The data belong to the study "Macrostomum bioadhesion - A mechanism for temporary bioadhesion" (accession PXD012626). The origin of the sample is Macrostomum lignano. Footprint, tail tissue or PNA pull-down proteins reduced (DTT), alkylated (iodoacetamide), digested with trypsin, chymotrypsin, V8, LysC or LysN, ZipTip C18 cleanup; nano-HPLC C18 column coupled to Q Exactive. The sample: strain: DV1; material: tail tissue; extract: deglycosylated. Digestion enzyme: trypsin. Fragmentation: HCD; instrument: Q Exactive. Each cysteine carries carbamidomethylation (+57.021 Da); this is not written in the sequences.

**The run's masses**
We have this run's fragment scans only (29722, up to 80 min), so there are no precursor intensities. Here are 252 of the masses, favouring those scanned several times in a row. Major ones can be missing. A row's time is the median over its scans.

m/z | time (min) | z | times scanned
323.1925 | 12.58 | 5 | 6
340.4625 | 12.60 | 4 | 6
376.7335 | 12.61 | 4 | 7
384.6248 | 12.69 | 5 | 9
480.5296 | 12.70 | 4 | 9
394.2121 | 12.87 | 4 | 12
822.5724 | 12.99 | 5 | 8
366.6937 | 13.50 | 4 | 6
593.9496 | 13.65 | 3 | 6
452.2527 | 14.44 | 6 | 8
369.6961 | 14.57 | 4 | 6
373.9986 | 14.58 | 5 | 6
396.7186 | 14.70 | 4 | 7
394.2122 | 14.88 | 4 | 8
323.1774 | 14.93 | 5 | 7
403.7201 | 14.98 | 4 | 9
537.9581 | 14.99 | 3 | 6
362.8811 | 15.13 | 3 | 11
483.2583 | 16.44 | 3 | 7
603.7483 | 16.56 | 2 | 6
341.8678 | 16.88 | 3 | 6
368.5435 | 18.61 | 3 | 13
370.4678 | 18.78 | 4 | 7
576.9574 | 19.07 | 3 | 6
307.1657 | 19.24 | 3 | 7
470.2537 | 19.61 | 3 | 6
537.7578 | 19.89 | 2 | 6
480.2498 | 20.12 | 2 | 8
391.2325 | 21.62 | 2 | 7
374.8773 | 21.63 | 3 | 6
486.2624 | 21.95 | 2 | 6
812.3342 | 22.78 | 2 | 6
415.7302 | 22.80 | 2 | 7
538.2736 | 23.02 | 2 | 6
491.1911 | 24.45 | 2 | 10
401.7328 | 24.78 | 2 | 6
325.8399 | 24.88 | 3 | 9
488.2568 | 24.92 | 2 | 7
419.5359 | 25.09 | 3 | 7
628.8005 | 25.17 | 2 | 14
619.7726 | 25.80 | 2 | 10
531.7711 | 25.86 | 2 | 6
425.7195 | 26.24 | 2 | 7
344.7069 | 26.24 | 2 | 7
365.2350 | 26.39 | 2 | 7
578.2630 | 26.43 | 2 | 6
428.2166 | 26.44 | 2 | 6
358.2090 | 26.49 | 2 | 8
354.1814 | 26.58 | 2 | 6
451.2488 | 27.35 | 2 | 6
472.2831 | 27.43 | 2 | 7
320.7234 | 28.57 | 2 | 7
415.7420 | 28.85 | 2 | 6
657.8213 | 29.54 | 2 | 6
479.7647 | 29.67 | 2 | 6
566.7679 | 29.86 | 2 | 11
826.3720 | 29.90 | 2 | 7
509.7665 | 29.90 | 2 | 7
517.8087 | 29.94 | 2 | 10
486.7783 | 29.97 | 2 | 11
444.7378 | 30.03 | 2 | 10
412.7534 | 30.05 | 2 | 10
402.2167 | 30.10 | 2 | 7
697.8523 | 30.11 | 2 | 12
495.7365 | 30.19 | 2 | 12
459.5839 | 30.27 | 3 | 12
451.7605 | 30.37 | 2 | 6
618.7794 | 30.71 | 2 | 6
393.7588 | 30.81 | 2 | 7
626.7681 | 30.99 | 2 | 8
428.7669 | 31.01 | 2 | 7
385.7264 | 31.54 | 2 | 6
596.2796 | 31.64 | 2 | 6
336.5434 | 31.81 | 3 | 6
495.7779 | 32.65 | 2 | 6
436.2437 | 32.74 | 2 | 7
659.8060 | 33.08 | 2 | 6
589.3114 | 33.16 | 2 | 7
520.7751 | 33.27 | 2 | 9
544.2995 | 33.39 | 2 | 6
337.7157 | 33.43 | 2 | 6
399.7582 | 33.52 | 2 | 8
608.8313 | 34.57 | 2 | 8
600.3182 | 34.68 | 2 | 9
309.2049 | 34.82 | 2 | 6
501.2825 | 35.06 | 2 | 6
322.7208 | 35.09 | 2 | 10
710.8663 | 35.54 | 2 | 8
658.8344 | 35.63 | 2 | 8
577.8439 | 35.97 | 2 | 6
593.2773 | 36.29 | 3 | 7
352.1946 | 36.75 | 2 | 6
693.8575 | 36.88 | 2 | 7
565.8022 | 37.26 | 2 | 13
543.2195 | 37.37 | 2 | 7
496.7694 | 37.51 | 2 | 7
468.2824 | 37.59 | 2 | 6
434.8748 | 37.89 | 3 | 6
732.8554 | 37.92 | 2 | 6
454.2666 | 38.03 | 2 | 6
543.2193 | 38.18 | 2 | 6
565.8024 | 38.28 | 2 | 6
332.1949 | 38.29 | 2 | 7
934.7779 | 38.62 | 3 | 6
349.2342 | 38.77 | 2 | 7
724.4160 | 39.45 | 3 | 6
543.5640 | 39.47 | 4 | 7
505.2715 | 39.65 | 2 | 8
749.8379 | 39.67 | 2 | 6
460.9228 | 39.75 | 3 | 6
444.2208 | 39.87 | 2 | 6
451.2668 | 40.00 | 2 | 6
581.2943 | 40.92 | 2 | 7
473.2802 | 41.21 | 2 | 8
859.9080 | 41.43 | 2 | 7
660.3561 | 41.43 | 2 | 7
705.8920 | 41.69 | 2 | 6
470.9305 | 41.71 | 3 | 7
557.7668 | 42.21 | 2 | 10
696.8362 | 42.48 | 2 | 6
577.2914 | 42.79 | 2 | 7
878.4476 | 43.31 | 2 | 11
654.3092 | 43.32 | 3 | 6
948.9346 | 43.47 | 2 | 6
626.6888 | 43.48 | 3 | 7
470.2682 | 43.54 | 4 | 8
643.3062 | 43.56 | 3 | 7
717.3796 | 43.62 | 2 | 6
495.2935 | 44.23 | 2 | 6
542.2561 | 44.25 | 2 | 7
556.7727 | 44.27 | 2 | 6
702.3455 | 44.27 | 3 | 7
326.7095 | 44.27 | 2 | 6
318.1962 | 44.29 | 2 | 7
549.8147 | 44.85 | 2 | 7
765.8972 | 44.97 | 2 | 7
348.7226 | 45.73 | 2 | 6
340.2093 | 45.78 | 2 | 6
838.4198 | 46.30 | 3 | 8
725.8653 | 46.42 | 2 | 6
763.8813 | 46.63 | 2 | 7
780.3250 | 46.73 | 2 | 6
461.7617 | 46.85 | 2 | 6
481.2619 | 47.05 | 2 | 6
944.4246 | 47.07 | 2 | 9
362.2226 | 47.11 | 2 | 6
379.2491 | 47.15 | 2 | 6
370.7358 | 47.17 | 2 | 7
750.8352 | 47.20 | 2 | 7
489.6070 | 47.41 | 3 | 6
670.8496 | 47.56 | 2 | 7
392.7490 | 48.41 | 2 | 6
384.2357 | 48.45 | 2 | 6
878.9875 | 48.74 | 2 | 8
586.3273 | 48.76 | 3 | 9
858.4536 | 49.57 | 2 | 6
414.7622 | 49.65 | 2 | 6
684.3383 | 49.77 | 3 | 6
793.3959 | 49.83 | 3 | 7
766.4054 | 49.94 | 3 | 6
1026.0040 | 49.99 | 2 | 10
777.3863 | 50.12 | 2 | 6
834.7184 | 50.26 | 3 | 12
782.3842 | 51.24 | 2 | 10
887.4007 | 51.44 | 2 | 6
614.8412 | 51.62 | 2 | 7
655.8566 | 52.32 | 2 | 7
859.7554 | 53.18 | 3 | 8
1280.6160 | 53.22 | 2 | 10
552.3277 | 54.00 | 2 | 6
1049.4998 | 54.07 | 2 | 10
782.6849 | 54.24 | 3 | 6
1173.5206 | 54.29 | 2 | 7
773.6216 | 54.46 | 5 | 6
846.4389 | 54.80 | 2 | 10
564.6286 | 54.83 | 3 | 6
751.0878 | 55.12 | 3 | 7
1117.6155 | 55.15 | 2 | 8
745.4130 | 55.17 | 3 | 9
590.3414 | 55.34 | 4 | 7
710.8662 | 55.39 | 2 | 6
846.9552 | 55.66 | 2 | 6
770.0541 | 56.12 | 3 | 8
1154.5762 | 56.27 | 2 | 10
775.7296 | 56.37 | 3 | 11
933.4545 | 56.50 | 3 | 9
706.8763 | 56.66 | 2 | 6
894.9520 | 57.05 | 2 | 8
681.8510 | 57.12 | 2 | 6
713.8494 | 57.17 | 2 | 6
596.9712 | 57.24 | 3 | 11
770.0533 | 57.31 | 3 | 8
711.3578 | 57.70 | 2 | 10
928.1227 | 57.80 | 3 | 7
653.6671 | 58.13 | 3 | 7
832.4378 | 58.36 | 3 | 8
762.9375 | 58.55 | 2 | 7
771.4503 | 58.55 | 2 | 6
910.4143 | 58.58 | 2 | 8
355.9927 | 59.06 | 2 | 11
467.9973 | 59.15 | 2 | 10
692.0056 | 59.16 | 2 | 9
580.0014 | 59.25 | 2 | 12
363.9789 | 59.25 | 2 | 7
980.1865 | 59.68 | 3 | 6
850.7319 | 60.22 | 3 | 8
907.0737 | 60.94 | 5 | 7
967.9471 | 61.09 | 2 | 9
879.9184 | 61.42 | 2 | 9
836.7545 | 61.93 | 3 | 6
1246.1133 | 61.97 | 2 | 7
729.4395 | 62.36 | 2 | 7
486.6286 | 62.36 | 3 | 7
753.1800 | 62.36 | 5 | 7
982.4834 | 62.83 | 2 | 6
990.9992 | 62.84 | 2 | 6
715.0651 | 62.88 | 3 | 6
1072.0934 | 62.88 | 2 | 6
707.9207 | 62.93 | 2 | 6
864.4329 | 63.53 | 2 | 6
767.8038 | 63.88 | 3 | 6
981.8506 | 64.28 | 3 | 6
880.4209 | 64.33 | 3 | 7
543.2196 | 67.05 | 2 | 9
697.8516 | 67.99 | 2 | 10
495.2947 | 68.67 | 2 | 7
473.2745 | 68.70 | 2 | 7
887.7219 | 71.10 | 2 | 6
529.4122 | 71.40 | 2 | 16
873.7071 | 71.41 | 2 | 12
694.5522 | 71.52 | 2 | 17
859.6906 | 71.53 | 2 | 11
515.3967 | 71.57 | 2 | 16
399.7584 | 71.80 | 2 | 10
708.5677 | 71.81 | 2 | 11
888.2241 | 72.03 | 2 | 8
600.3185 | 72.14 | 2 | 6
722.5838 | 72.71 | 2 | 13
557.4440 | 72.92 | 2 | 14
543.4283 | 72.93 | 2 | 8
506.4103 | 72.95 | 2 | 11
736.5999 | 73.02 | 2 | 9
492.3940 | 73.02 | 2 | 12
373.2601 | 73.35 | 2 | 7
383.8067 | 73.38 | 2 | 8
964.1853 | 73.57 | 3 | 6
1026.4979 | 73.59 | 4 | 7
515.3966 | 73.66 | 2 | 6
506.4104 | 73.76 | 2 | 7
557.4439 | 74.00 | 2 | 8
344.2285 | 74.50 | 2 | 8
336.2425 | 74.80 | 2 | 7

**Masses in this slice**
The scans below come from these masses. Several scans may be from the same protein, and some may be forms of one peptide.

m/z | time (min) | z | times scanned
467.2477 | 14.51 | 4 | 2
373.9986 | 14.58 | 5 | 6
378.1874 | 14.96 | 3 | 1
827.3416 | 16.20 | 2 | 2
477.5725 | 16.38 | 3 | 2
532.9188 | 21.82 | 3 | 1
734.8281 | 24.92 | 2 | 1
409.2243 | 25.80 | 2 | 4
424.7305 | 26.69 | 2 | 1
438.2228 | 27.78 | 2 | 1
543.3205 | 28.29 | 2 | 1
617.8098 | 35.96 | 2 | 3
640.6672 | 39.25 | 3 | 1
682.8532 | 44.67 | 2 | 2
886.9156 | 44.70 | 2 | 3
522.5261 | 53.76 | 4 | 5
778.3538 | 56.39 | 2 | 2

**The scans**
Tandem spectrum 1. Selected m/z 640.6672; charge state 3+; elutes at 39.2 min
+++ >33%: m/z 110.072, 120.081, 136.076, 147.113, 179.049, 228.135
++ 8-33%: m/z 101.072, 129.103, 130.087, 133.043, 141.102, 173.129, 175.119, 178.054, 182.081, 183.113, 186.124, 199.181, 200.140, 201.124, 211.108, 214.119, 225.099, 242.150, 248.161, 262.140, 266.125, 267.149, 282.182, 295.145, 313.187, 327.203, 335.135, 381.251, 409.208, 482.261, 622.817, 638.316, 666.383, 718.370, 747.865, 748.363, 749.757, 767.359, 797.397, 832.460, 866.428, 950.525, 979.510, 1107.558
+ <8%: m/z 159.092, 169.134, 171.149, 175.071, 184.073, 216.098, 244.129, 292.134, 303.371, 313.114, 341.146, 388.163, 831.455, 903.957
What it could be: {"INVVYSHQLVETQFDK": "almost certain, 99%"}
Source protein: Translationally-controlled tumor protein homolog (A0A1I8J4X7)
Marked peaks: 101.072 [imm. Q] | 110.072 [imm. H] | 120.081 [imm. F] | 129.103 [y1-H2O] | 130.087 [y1-NH3] | 136.076 [imm. Y] | 147.113 [y1] | 186.124 [internal-NV-CO] | 200.140 [a2] | 211.108 [b2-NH3] | 214.119 [internal-NV] | 225.099 [internal-SH] | 228.135 [b2] | 242.150 [internal-QL] | 244.129 [y2-H2O] | 262.140 [y2] | 266.125 [internal-HQ] | 313.187 [internal-NVV] | 327.203 [b3] | 388.163 [internal-YSH] | 409.208 [y3] | 622.817 [y10^2+] | 638.316 [y5] | 747.865 [y12^2+] | 748.363 [y12^2+ isotope] | 767.359 [y6] | 797.397 [y13^2+] | 866.428 [y7] | 903.957 [y15^2+] | 979.510 [y8] | 1107.558 [y9]

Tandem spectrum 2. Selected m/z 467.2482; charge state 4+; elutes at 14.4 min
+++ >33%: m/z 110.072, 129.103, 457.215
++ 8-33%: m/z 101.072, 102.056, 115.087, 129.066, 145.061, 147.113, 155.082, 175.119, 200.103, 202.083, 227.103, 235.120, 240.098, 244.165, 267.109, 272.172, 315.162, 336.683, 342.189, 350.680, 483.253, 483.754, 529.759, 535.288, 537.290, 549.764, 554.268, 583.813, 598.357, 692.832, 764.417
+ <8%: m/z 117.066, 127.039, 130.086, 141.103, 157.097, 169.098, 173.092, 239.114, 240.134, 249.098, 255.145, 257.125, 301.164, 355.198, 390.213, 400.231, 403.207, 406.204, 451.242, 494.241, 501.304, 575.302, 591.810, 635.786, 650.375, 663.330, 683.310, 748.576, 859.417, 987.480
What it could be: {"HEKPHAPPAHNIHQPR": "almost certain, 99%"}
Source protein: Late embryogenesis abundant protein (A0A1I8JBV7)
Marked peaks: 101.072 [imm. Q] | 102.056 [imm. E] | 110.072 [imm. H] | 175.119 [y1] | 239.114 [a2] | 249.098 [b2-H2O] | 255.145 [y2-NH3] | 267.109 [b2] | 272.172 [y2] | 301.164 [y7^3+] | 315.162 [b5^2+] | 350.680 [b6^2+] | 355.198 [internal-EKP] | 400.231 [y3] | 403.207 [internal-PHAP] | 406.204 [b11^3+] | 451.242 [y7^2+] | 483.253 [b9^2+] | 483.754 [b9^2+ isotope] | 535.288 [y9^2+] | 537.290 [y4] | 575.302 [y10-NH3^2+] | 583.813 [y10^2+] | 650.375 [y5] | 764.417 [y6]

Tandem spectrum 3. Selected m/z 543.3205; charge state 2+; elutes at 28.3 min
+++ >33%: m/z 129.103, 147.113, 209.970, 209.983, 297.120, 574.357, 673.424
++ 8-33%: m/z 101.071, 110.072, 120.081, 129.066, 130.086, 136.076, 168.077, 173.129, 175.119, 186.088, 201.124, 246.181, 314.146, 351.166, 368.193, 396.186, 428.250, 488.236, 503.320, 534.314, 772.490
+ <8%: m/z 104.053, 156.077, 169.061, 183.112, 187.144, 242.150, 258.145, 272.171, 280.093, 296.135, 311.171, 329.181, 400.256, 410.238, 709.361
What it could be: {"QGQVVAGSLVK": "almost certain, 99%"}
Source protein: Late embryogenesis abundant protein (A0A1I8JBV7)
Marked peaks: 101.071 [a1] | 129.066 [internal-AG] | 129.103 [y1-H2O] | 130.086 [y1-NH3] | 147.113 [y1] | 168.077 [b2-H2O] | 169.061 [b2-NH3] | 173.129 [internal-SL-CO] | 183.112 [internal-SL-H2O] | 186.088 [b2] | 201.124 [internal-SL] | 246.181 [y2] | 258.145 [internal-GSL] | 296.135 [b3-H2O] | 297.120 [b3-NH3] | 314.146 [b3] | 329.181 [internal-AGSL] | 396.186 [b4-NH3] | 503.320 [y5] | 534.314 [prec-H2O^2+] | 574.357 [y6] | 673.424 [y7] | 709.361 [b8-H2O] | 772.490 [y8]

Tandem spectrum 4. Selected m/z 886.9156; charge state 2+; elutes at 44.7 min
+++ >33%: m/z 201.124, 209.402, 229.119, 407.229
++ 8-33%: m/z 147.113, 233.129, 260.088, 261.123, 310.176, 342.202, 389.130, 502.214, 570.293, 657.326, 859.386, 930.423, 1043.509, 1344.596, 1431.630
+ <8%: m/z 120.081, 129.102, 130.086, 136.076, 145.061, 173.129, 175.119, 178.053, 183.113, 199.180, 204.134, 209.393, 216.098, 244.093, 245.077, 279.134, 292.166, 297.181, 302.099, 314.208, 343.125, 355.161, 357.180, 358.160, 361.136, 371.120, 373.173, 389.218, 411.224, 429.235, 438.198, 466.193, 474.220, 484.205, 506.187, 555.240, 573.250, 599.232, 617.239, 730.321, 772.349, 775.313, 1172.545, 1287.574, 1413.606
What it could be: {"DLISGDELASDSYPYK": "almost certain, 99%"}
Source protein: Translationally-controlled tumor protein homolog (A0A1I8J4X7)
Marked peaks: 129.102 [y1-H2O] | 130.086 [y1-NH3] | 136.076 [imm. Y] | 145.061 [internal-SG] | 147.113 [y1] | 201.124 [a2] | 229.119 [b2] | 233.129 [internal-YP-CO] | 245.077 [internal-DE] | 260.088 [internal-SGD] | 261.123 [internal-YP] | 292.166 [y2-H2O] | 302.099 [internal-GDE] | 310.176 [y2] | 314.208 [a3] | 342.202 [b3] | 358.160 [internal-DEL] | 361.136 [internal-ASDS] | 373.173 [internal-ISGD] | 389.130 [internal-SGDE] | 389.218 [y3-H2O] | 407.229 [y3] | 411.224 [b4-H2O] | 429.235 [b4] | 570.293 [y4] | 657.326 [y5] | 730.321 [b7] | 772.349 [y6] | 859.386 [y7] | 930.423 [y8] | 1043.509 [y9] | 1172.545 [y10] | 1287.574 [y11] | 1344.596 [y12] | 1413.606 [y13-H2O] | 1431.630 [y13]

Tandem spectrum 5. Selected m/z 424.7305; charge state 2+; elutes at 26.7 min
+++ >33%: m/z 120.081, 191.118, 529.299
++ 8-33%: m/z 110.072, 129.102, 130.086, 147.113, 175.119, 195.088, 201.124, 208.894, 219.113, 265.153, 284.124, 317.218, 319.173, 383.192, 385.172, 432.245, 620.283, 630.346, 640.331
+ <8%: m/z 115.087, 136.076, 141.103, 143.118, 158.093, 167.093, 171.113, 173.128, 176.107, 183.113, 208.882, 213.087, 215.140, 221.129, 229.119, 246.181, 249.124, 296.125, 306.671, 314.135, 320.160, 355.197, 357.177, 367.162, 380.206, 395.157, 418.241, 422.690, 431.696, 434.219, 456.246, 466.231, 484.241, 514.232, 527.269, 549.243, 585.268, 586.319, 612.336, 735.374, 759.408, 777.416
What it could be: {"AFTPDAVK": "almost certain, 99%"}
Source protein: Late embryogenesis abundant protein (A0A1I8JBV7)
Marked peaks: 120.081 [imm. F] | 129.102 [y1-H2O] | 130.086 [y1-NH3] | 143.118 [internal-AV-CO] | 147.113 [y1] | 171.113 [internal-AV] | 191.118 [a2] | 213.087 [internal-PD] | 219.113 [b2] | 221.129 [internal-FT-CO] | 246.181 [y2] | 249.124 [internal-FT] | 265.153 [y5^2+] | 284.124 [internal-PDA] | 296.125 [internal-TPD-H2O] | 306.671 [y6-H2O^2+] | 314.135 [internal-TPD] | 317.218 [y3] | 320.160 [b3] | 380.206 [y7-H2O^2+] | 383.192 [internal-PDAV] | 385.172 [internal-TPDA] | 432.245 [y4] | 514.232 [b5-H2O] | 529.299 [y5] | 585.268 [b6-H2O] | 612.336 [y6-H2O] | 630.346 [y6] | 759.408 [y7-H2O] | 777.416 [y7]

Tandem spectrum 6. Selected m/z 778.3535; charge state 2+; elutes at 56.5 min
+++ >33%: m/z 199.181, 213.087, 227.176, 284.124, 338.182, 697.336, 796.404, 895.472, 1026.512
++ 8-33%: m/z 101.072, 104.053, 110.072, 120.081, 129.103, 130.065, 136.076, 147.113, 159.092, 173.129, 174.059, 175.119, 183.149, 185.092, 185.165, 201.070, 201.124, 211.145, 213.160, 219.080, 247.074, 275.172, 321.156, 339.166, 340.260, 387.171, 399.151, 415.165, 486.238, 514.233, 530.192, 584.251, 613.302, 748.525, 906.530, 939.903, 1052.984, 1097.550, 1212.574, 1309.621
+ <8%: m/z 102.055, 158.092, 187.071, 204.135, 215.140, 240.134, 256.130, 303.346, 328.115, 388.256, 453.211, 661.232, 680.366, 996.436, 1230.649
What it could be: {"MDPDAMVVLMDYR": "almost certain, 99%"}
Source protein: Translationally-controlled tumor protein homolog (A0A1I8J4X7)
Marked peaks: 104.053 [imm. M] | 136.076 [imm. Y] | 158.092 [y1-NH3] | 175.119 [y1] | 185.092 [internal-DP-CO] | 185.165 [internal-VL-CO] | 187.071 [internal-DA] | 213.087 [internal-DP] | 213.160 [internal-VL] | 219.080 [a2] | 247.074 [b2] | 284.124 [internal-PDA] | 321.156 [y2-NH3] | 328.115 [internal-DPD] | 338.182 [y2] | 399.151 [internal-DPDA] | 415.165 [internal-PDAM] | 453.211 [y3] | 514.233 [internal-PDAMV] | 530.192 [b5] | 584.251 [y4] | 613.302 [internal-PDAMVV] | 661.232 [b6] | 697.336 [y5] | 796.404 [y6] | 895.472 [y7] | 1026.512 [y8] | 1097.550 [y9] | 1212.574 [y10] | 1309.621 [y11]
Further peaks fit a co-eluting peptide: SGDNFQLLYELAGK (2+), giving 147.113 [y1] | 204.135 [y2] | 275.172 [y3] | 388.256 [y4] | 680.366 [y6] | 906.530 [y8]

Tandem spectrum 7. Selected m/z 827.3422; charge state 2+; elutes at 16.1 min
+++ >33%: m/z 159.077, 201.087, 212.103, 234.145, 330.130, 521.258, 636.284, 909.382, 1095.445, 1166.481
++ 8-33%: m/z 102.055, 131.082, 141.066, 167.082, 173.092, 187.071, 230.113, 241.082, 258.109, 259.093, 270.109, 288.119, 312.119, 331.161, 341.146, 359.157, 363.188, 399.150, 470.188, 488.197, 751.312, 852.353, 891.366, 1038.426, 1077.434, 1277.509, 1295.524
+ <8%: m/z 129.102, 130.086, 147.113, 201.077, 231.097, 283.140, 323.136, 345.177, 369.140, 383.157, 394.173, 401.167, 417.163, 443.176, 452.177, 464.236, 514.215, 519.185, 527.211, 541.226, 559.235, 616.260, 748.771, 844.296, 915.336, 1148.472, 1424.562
What it could be: {"ASAEEAGEGTDDGTESK": "almost certain, 99%"}
Source protein: Translationally-controlled tumor protein homolog (A0A1I8J4X7)
Marked peaks: 102.055 [imm. E] | 129.102 [y1-H2O] | 130.086 [y1-NH3] | 131.082 [a2] | 141.066 [b2-H2O] | 147.113 [y1] | 159.077 [b2] | 173.092 [internal-AE-CO] | 187.071 [internal-GE] | 201.087 [internal-AE] | 212.103 [b3-H2O] | 230.113 [b3] | 231.097 [internal-TE] | 234.145 [y2] | 241.082 [internal-EE-H2O] | 258.109 [internal-EAG] | 259.093 [internal-EE] | 270.109 [internal-SAE-H2O] | 288.119 [internal-SAE] | 312.119 [internal-AEE-H2O] | 330.130 [internal-AEE] | 331.161 [a4] | 341.146 [b4-H2O] | 345.177 [y3-H2O] | 359.157 [b4] | 363.188 [y3] | 401.167 [internal-AEEA] | 417.163 [internal-SAEE] | 464.236 [y4] | 470.188 [b5-H2O] | 488.197 [b5] | 521.258 [y5] | 541.226 [b6-H2O] | 559.235 [b6] | 616.260 [b7] | 636.284 [y6] | 751.312 [y7] | 852.353 [y8] | 891.366 [y9-H2O] | 909.382 [y9] | 1038.426 [y10] | 1077.434 [y11-H2O] | 1095.445 [y11] | 1148.472 [y12-H2O] | 1166.481 [y12] | 1277.509 [y13-H2O] | 1295.524 [y13] | 1424.562 [y14]

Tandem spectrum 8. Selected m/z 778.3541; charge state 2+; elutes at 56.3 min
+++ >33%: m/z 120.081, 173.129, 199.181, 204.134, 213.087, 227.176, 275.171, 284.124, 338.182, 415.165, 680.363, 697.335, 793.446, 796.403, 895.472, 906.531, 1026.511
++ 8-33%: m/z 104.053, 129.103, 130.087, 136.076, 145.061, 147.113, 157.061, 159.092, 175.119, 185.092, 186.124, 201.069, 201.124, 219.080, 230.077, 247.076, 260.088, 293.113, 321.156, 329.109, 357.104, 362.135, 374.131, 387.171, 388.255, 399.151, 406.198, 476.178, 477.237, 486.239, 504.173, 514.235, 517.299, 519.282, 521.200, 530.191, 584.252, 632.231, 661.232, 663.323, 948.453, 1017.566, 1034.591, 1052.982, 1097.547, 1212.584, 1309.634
The same precursor as scan 6 and at about the same time. Recurring here: that scan's y4, y5, y6, y7, y8, y9, y10 and y11.
What it could be: {"MDPDAMVVLMDYR": "almost certain, 99%"}
Source protein: Translationally-controlled tumor protein homolog (A0A1I8J4X7)
Marked peaks: 104.053 [imm. M] | 136.076 [imm. Y] | 175.119 [y1] | 219.080 [a2] | 247.076 [b2] | 284.124 [internal-PDA] | 321.156 [y2-NH3] | 338.182 [y2] | 399.151 [internal-DPDA] | 415.165 [internal-PDAM] | 514.235 [internal-PDAMV] | 530.191 [b5] | 584.252 [y4] | 661.232 [b6] | 697.335 [y5] | 796.403 [y6] | 895.472 [y7] | 1026.511 [y8] | 1097.547 [y9] | 1212.584 [y10] | 1309.634 [y11]
Further peaks fit a co-eluting peptide: SGDNFQLLYELAGK (2+), giving 145.061 [b2] | 147.113 [y1] | 204.134 [y2] | 260.088 [b3] | 275.171 [y3] | 374.131 [b4] | 388.255 [y4] | 517.299 [y5] | 521.200 [b5] | 680.363 [y6] | 793.446 [y7] | 906.531 [y8] | 1034.591 [y9]

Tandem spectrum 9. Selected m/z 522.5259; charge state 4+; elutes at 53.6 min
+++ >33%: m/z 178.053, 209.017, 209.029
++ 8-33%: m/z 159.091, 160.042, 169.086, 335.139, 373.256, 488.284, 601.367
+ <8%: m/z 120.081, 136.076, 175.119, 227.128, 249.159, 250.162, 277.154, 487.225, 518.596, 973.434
What it could be: none found

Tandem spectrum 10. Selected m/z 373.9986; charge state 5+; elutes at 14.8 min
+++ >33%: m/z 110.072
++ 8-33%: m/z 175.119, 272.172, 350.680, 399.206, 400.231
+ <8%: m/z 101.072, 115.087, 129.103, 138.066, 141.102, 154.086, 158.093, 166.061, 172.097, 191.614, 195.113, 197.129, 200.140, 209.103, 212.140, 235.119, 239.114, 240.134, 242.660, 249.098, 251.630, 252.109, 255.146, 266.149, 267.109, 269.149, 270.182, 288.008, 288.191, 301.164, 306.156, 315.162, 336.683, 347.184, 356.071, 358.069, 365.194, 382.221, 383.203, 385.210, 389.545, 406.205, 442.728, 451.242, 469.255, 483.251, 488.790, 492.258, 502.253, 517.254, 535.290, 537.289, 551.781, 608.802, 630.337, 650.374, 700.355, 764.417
The same neutral mass as scan 2, in a different charge state and at about the same time. The peaks in common include that scan's y2, y3, y4, y5, y6, y7^2+, y7^3+ and y9^2+.
What it could be: {"HEKPHAPPAHNIHQPR": "almost certain, 99%"}
Source protein: Late embryogenesis abundant protein (A0A1I8JBV7)
Marked peaks: 101.072 [imm. Q] | 110.072 [imm. H] | 158.093 [y1-NH3] | 175.119 [y1] | 195.113 [internal-PP] | 209.103 [internal-HA] | 235.119 [internal-PH] | 239.114 [a2] | 249.098 [b2-H2O] | 252.109 [internal-HN] | 255.146 [y2-NH3] | 266.149 [internal-APP] | 267.109 [b2] | 269.149 [y4^2+] | 272.172 [y2] | 301.164 [y7^3+] | 306.156 [b5-H2O^2+] | 315.162 [b5^2+] | 350.680 [b6^2+] | 365.194 [internal-HNI] | 382.221 [y3-H2O] | 383.203 [y3-NH3] | 389.545 [y10^3+] | 399.206 [b7^2+] | 400.231 [y3] | 406.205 [b11^3+] | 442.728 [y7-NH3^2+] | 451.242 [y7^2+] | 483.251 [b9^2+] | 492.258 [b4] | 502.253 [internal-HNIH] | 517.254 [internal-PPAHN] | 535.290 [y9^2+] | 537.289 [y4] | 551.781 [b10^2+] | 608.802 [b11^2+] | 630.337 [internal-PPAHNI] | 650.374 [y5] | 700.355 [b6] | 764.417 [y6]

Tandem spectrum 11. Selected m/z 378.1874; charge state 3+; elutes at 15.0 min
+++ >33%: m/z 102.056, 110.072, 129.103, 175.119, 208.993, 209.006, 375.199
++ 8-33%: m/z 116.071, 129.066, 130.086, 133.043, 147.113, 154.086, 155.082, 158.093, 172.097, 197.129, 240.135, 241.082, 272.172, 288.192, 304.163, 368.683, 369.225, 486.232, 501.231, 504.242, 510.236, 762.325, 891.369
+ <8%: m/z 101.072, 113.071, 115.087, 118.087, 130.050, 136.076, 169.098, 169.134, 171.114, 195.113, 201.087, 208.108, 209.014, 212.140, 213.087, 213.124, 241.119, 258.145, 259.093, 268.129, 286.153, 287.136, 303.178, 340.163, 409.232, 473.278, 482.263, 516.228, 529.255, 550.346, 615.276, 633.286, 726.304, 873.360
What it could be: {"IKEEEEAER": "almost certain, 99%"}
Source protein: RIIa domain-containing protein (A0A1I8HS46)
Marked peaks: 102.056 [imm. E] | 158.093 [y1-NH3] | 175.119 [y1] | 286.153 [y2-H2O] | 287.136 [y2-NH3] | 304.163 [y2] | 375.199 [y3] | 482.263 [b4-H2O] | 486.232 [y4-H2O] | 501.231 [y8-H2O^2+] | 504.242 [y4] | 510.236 [y8^2+] | 516.228 [internal-KEEE] | 615.276 [y5-H2O] | 633.286 [y5] | 762.325 [y6] | 873.360 [y7-H2O] | 891.369 [y7]

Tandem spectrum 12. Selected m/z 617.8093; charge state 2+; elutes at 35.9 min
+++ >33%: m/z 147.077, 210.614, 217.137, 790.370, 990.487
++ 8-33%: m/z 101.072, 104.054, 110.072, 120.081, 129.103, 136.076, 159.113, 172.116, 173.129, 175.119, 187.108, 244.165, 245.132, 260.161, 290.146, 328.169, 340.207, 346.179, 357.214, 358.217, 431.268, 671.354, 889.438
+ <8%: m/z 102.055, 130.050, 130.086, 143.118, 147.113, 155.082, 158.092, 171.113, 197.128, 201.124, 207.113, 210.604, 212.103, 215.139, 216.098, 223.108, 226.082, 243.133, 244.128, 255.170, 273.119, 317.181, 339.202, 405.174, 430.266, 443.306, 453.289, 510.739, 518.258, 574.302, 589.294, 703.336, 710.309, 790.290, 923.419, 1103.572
What it could be: {"MITVSNAIDDR": "almost certain, 99%"}
Source protein: Translationally-controlled tumor protein homolog (A0A1I8J4X7)
Marked peaks: 104.054 [imm. M] | 158.092 [y1-NH3] | 159.113 [internal-VS-CO] | 173.129 [internal-TV-CO] | 175.119 [y1] | 187.108 [internal-VS] | 197.128 [internal-IT-H2O] | 201.124 [internal-TV] | 215.139 [internal-IT] | 217.137 [a2] | 245.132 [b2] | 273.119 [y2-NH3] | 290.146 [y2] | 328.169 [b3-H2O] | 346.179 [b3] | 405.174 [y3] | 518.258 [y4] | 589.294 [y5] | 703.336 [y6] | 790.370 [y7] | 889.438 [y8] | 990.487 [y9] | 1103.572 [y10]

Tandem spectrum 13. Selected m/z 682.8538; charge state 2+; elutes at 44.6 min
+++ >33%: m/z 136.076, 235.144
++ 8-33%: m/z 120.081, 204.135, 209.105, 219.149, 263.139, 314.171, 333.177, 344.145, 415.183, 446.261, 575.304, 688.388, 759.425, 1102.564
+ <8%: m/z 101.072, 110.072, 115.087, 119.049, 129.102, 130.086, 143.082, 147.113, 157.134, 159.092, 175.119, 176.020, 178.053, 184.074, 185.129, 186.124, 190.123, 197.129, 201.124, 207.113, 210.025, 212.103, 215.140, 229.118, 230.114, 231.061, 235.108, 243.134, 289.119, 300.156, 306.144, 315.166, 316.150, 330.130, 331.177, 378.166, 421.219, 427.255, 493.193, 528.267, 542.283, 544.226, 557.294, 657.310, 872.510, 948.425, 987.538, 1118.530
What it could be: {"YVDDIAIEIEGK": "almost certain, 99%"}
Source protein: Translationally-controlled tumor protein homolog (A0A1I8J4X7)
Marked peaks: 129.102 [y1-H2O] | 130.086 [y1-NH3] | 136.076 [imm. Y] | 147.113 [y1] | 157.134 [internal-IA-CO] | 185.129 [internal-IA] | 186.124 [y2-H2O] | 201.124 [internal-DI-CO] | 204.135 [y2] | 215.140 [internal-IE-CO] | 229.118 [internal-DI] | 231.061 [internal-DD] | 235.144 [a2] | 243.134 [internal-IE] | 263.139 [b2] | 300.156 [internal-DIA] | 314.171 [internal-AIE] | 315.166 [y3-H2O] | 316.150 [y3-NH3] | 330.130 [internal-VDD] | 333.177 [y3] | 344.145 [internal-DDI] | 378.166 [b3] | 415.183 [internal-DDIA] | 427.255 [internal-IAIE] | 446.261 [y4] | 493.193 [b4] | 557.294 [y5-H2O] | 575.304 [y5] | 688.388 [y6] | 759.425 [y7] | 872.510 [y8] | 987.538 [y9] | 1102.564 [y10]

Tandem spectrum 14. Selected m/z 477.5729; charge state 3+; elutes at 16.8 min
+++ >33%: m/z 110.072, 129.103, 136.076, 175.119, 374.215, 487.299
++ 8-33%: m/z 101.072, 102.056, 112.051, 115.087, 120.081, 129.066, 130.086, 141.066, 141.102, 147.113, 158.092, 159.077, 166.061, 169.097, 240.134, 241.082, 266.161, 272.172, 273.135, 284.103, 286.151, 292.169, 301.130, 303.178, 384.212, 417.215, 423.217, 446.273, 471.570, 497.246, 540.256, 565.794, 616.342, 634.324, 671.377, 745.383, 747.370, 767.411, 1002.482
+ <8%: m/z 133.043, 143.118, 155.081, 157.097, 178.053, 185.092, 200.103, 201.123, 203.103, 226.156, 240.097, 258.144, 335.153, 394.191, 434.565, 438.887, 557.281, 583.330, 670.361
What it could be: {"YHKEQEELAQR": "almost certain, 99%"}
Source protein: RIIa domain-containing protein (A0A1I8HS46)
Marked peaks: 101.072 [imm. Q] | 102.056 [imm. E] | 110.072 [imm. H] | 136.076 [imm. Y] | 158.092 [y1-NH3] | 175.119 [y1] | 200.103 [internal-AQ] | 240.134 [internal-KE-H2O] | 258.144 [internal-KE] | 266.161 [internal-HK] | 273.135 [a2] | 286.151 [y2-NH3] | 301.130 [b2] | 303.178 [y2] | 335.153 [b5-NH3^2+] | 374.215 [y3] | 423.217 [y10^3+] | 471.570 [prec-H2O^3+] | 487.299 [y4] | 540.256 [b4-H2O] | 557.281 [y9-NH3^2+] | 565.794 [y9^2+] | 616.342 [y5] | 634.324 [y10^2+] | 745.383 [y6] | 1002.482 [y8]

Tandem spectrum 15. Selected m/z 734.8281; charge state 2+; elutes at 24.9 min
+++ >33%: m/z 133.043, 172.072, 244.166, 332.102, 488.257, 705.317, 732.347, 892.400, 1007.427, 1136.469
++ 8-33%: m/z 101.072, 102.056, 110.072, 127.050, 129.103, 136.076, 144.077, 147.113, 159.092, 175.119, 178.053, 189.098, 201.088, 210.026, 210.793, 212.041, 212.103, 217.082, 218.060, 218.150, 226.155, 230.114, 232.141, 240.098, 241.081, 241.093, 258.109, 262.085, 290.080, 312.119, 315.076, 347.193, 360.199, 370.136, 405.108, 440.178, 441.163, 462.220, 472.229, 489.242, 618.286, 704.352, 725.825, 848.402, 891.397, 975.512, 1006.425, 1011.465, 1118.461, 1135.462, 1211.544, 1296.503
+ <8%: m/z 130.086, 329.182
What it could be: {"QEAEYGTEVDEAK": "almost certain, 99%"}
Source protein: Late embryogenesis abundant protein (A0A1I8JBV7)
Marked peaks: 101.072 [a1] | 102.056 [imm. E] | 129.103 [y1-H2O] | 130.086 [y1-NH3] | 136.076 [imm. Y] | 147.113 [y1] | 218.150 [y2] | 230.114 [a2] | 240.098 [b2-H2O] | 241.081 [b2-NH3] | 258.109 [b2] | 312.119 [b3-NH3] | 329.182 [y3-H2O] | 347.193 [y3] | 440.178 [b4-H2O] | 441.163 [b4-NH3] | 462.220 [y4] | 725.825 [prec-H2O^2+] | 848.402 [y8] | 1007.427 [b9] | 1011.465 [y9] | 1211.544 [y11]

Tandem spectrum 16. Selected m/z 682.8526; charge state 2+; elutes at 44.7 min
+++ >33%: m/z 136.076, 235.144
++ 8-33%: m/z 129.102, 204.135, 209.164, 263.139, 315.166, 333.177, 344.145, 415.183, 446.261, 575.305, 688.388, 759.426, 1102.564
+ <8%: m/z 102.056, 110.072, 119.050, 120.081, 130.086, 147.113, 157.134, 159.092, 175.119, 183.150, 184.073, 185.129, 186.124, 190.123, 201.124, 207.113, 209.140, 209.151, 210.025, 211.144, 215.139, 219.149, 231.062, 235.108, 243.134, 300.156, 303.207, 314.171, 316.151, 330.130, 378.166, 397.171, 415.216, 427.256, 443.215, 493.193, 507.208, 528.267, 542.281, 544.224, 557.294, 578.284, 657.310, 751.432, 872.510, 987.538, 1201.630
Same precursor as scan 13 and at about the same time. Recurring here: scan 13's y3, y4, y5, y6, y7, y8, y9 and y10.
What it could be: {"YVDDIAIEIEGK": "almost certain, 99%"}
Source protein: Translationally-controlled tumor protein homolog (A0A1I8J4X7)
Marked peaks: 102.056 [imm. E] | 129.102 [y1-H2O] | 130.086 [y1-NH3] | 136.076 [imm. Y] | 147.113 [y1] | 157.134 [internal-IA-CO] | 185.129 [internal-IA] | 186.124 [y2-H2O] | 204.135 [y2] | 215.139 [internal-IE-CO] | 231.062 [internal-DD] | 235.144 [a2] | 243.134 [internal-IE] | 263.139 [b2] | 300.156 [internal-DIA] | 314.171 [internal-AIE] | 315.166 [y3-H2O] | 316.151 [y3-NH3] | 330.130 [internal-VDD] | 333.177 [y3] | 344.145 [internal-DDI] | 378.166 [b3] | 415.183 [internal-DDIA] | 427.256 [internal-IAIE] | 443.215 [internal-VDDI] | 446.261 [y4] | 493.193 [b4] | 557.294 [y5-H2O] | 575.305 [y5] | 688.388 [y6] | 759.426 [y7] | 872.510 [y8] | 987.538 [y9] | 1102.564 [y10] | 1201.630 [y11]

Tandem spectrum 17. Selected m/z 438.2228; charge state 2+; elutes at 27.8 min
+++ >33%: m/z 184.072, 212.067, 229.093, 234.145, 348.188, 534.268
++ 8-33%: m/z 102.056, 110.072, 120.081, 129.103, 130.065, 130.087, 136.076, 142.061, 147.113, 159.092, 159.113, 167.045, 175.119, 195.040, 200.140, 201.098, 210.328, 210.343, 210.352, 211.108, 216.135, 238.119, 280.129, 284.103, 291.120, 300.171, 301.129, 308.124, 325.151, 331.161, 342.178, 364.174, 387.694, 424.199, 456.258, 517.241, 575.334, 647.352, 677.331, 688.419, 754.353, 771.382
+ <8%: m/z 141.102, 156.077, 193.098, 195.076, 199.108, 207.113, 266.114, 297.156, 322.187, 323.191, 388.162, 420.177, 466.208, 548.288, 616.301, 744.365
What it could be: {"NGGLWNSK": "less likely, 35%", "NGGWLNSK": "less likely, 15%"}
Marked peaks (top candidate): 129.103 [y1-H2O] | 130.087 [y1-NH3] | 147.113 [y1] | 159.092 [imm. W] | 201.098 [a3] | 212.067 [b3-NH3] | 216.135 [y2-H2O] | 229.093 [b3] | 234.145 [y2] | 300.171 [internal-LW] | 301.129 [internal-WN] | 325.151 [b4-NH3] | 331.161 [y3-NH3] | 342.178 [b4] | 348.188 [y3] | 388.162 [internal-WNS] | 517.241 [y4-NH3] | 534.268 [y4] | 647.352 [y5] | 744.365 [y7-NH3]

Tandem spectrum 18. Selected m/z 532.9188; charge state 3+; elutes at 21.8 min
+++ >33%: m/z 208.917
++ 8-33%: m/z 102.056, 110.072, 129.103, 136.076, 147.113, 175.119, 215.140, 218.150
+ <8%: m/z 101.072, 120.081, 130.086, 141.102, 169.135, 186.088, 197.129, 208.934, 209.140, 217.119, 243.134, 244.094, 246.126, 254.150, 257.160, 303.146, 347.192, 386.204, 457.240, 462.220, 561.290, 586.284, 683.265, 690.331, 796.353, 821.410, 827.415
Compared with scan 15, this peptide measures about 128.09 Da heavier. Recurring here: that scan's y1, y2, y3 and y4. Shifted by that mass: that scan's b2 to 386.204 (b3 here).
What it could be: {"KQEAEYGTEVDEAK": "almost certain, 99%"}
Source protein: Late embryogenesis abundant protein (A0A1I8JBV7)
Marked peaks: 101.072 [imm. Q] | 102.056 [imm. E] | 120.081 [b2-H2O^2+] | 129.103 [y1-H2O] | 130.086 [y1-NH3] | 136.076 [imm. Y] | 147.113 [y1] | 218.150 [y2] | 257.160 [b2] | 347.192 [y3] | 386.204 [b3] | 457.240 [b4] | 462.220 [y4] | 561.290 [y5] | 586.284 [b5] | 690.331 [y6]

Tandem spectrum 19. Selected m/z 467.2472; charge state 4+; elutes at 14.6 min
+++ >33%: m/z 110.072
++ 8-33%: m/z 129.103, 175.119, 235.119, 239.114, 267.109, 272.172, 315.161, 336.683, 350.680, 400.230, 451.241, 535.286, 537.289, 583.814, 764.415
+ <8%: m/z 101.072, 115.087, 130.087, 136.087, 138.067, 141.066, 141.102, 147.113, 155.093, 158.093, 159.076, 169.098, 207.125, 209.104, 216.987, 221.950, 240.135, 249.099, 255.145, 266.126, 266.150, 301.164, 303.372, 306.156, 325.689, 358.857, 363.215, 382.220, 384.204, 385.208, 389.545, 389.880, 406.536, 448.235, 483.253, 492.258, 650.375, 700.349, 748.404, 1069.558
The same neutral mass as scan 10, in a different charge state and at about the same time. Recurring here: scan 10's y3, y4, y5, y6, y7^2+, y7^3+, y9^2+ and y10^3+.
What it could be: {"HEKPHAPPAHNIHQPR": "almost certain, 99%"}
Source protein: Late embryogenesis abundant protein (A0A1I8JBV7)
Marked peaks: 101.072 [imm. Q] | 110.072 [imm. H] | 141.102 [internal-AP-CO] | 158.093 [y1-NH3] | 169.098 [internal-AP] | 175.119 [y1] | 207.125 [internal-PH-CO] | 209.104 [internal-HA] | 235.119 [internal-PH] | 239.114 [a2] | 249.099 [b2-H2O] | 255.145 [y2-NH3] | 266.126 [internal-HQ] | 266.150 [internal-APP] | 267.109 [b2] | 272.172 [y2] | 301.164 [y7^3+] | 306.156 [b5-H2O^2+] | 315.161 [b5^2+] | 325.689 [y5^2+] | 350.680 [b6^2+] | 363.215 [internal-KPH] | 382.220 [y3-H2O] | 389.545 [y10^3+] | 400.230 [y3] | 451.241 [y7^2+] | 483.253 [b9^2+] | 492.258 [b4] | 535.286 [y9^2+] | 537.289 [y4] | 583.814 [y10^2+] | 650.375 [y5] | 700.349 [b6] | 764.415 [y6] | 1069.558 [y9]

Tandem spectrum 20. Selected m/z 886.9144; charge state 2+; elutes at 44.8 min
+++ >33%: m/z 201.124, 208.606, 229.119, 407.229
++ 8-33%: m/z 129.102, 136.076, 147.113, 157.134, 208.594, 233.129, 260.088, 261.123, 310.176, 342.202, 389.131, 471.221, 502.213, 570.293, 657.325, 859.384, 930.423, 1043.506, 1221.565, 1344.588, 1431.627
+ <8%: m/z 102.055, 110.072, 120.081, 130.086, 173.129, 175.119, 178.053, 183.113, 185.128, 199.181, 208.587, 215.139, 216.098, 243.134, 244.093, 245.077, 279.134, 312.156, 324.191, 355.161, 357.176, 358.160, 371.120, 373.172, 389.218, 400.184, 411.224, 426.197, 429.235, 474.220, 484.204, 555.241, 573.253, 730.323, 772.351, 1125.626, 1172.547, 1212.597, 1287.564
Same precursor as scan 4 and at about the same time. Recurring here: scan 4's y6, y7, y8, y9, y10, y11, y12 and y13.
What it could be: {"DLISGDELASDSYPYK": "almost certain, 99%"}
Source protein: Translationally-controlled tumor protein homolog (A0A1I8J4X7)
Marked peaks: 102.055 [imm. E] | 129.102 [y1-H2O] | 130.086 [y1-NH3] | 136.076 [imm. Y] | 147.113 [y1] | 157.134 [internal-LA-CO] | 185.128 [internal-LA] | 201.124 [a2] | 215.139 [internal-EL-CO] | 229.119 [b2] | 233.129 [internal-YP-CO] | 243.134 [internal-EL] | 245.077 [internal-DE] | 260.088 [internal-SGD] | 261.123 [internal-YP] | 310.176 [y2] | 324.191 [b3-H2O] | 342.202 [b3] | 358.160 [internal-DEL] | 373.172 [internal-ISGD] | 389.131 [internal-SGDE] | 389.218 [y3-H2O] | 407.229 [y3] | 411.224 [b4-H2O] | 429.235 [b4] | 570.293 [y4] | 657.325 [y5] | 730.323 [b7] | 772.351 [y6] | 859.384 [y7] | 930.423 [y8] | 1043.506 [y9] | 1172.547 [y10] | 1287.564 [y11] | 1344.588 [y12] | 1431.627 [y13]

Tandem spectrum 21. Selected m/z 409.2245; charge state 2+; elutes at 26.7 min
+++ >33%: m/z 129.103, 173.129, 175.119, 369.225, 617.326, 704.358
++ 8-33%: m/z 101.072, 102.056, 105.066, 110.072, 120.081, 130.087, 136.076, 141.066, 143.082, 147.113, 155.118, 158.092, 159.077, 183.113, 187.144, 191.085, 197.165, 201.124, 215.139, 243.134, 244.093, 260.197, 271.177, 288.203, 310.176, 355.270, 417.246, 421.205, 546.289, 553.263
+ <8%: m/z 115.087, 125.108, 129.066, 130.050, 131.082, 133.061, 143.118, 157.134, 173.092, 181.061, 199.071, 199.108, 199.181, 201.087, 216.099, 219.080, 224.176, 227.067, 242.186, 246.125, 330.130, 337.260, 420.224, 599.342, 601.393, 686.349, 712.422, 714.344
What it could be: {"LSAEELR": "almost certain, 98%"}
Source protein: Late embryogenesis abundant protein (A0A1I8JBV7)
Marked peaks: 102.056 [imm. E] | 158.092 [y1-NH3] | 173.129 [a2] | 175.119 [y1] | 183.113 [b2-H2O] | 201.124 [b2] | 271.177 [y2-NH3] | 288.203 [y2] | 330.130 [internal-AEE] | 417.246 [y3] | 546.289 [y4] | 617.326 [y5] | 686.349 [y6-H2O] | 704.358 [y6]

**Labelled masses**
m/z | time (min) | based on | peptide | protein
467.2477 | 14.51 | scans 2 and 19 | HEKPHAPPAHNIHQPR | Late embryogenesis abundant protein (A0A1I8JBV7)
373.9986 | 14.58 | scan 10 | HEKPHAPPAHNIHQPR | Late embryogenesis abundant protein (A0A1I8JBV7)
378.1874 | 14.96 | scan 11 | IKEEEEAER | RIIa domain-containing protein (A0A1I8HS46)
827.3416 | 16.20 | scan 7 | ASAEEAGEGTDDGTESK | Translationally-controlled tumor protein homolog (A0A1I8J4X7)
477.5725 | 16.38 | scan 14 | YHKEQEELAQR | RIIa domain-containing protein (A0A1I8HS46)
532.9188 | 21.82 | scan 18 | KQEAEYGTEVDEAK | Late embryogenesis abundant protein (A0A1I8JBV7)
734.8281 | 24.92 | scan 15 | QEAEYGTEVDEAK | Late embryogenesis abundant protein (A0A1I8JBV7)
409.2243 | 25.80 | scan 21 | LSAEELR | Late embryogenesis abundant protein (A0A1I8JBV7)
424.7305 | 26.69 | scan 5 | AFTPDAVK | Late embryogenesis abundant protein (A0A1I8JBV7)
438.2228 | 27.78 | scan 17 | NGGLWNSK (only a guess) | -
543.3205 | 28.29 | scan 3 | QGQVVAGSLVK | Late embryogenesis abundant protein (A0A1I8JBV7)
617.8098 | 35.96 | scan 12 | MITVSNAIDDR | Translationally-controlled tumor protein homolog (A0A1I8J4X7)
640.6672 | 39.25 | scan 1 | INVVYSHQLVETQFDK | Translationally-controlled tumor protein homolog (A0A1I8J4X7)
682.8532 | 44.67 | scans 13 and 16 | YVDDIAIEIEGK | Translationally-controlled tumor protein homolog (A0A1I8J4X7)
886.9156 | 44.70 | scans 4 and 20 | DLISGDELASDSYPYK | Translationally-controlled tumor protein homolog (A0A1I8J4X7)
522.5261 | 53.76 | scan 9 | unknown | -
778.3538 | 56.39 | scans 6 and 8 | MDPDAMVVLMDYR | Translationally-controlled tumor protein homolog (A0A1I8J4X7)

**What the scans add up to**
- Scans 1, 4, 6, 7, 8, 12, 13, 16 and 20: 6 peptides of Translationally-controlled tumor protein homolog (A0A1I8J4X7). These scans cover residues 6-44, 50-82 and 138-150 of its 204 residues.
- Scans 2, 3, 5, 10, 15, 18, 19 and 21: 6 peptides of Late embryogenesis abundant protein (A0A1I8JBV7). These scans cover residues 39-70, 74-81 and 91-106 of its 107 residues.
- Scans 11 and 14: 2 peptides of RIIa domain-containing protein (A0A1I8HS46). These scans cover residues 344-363 of its 1078 residues.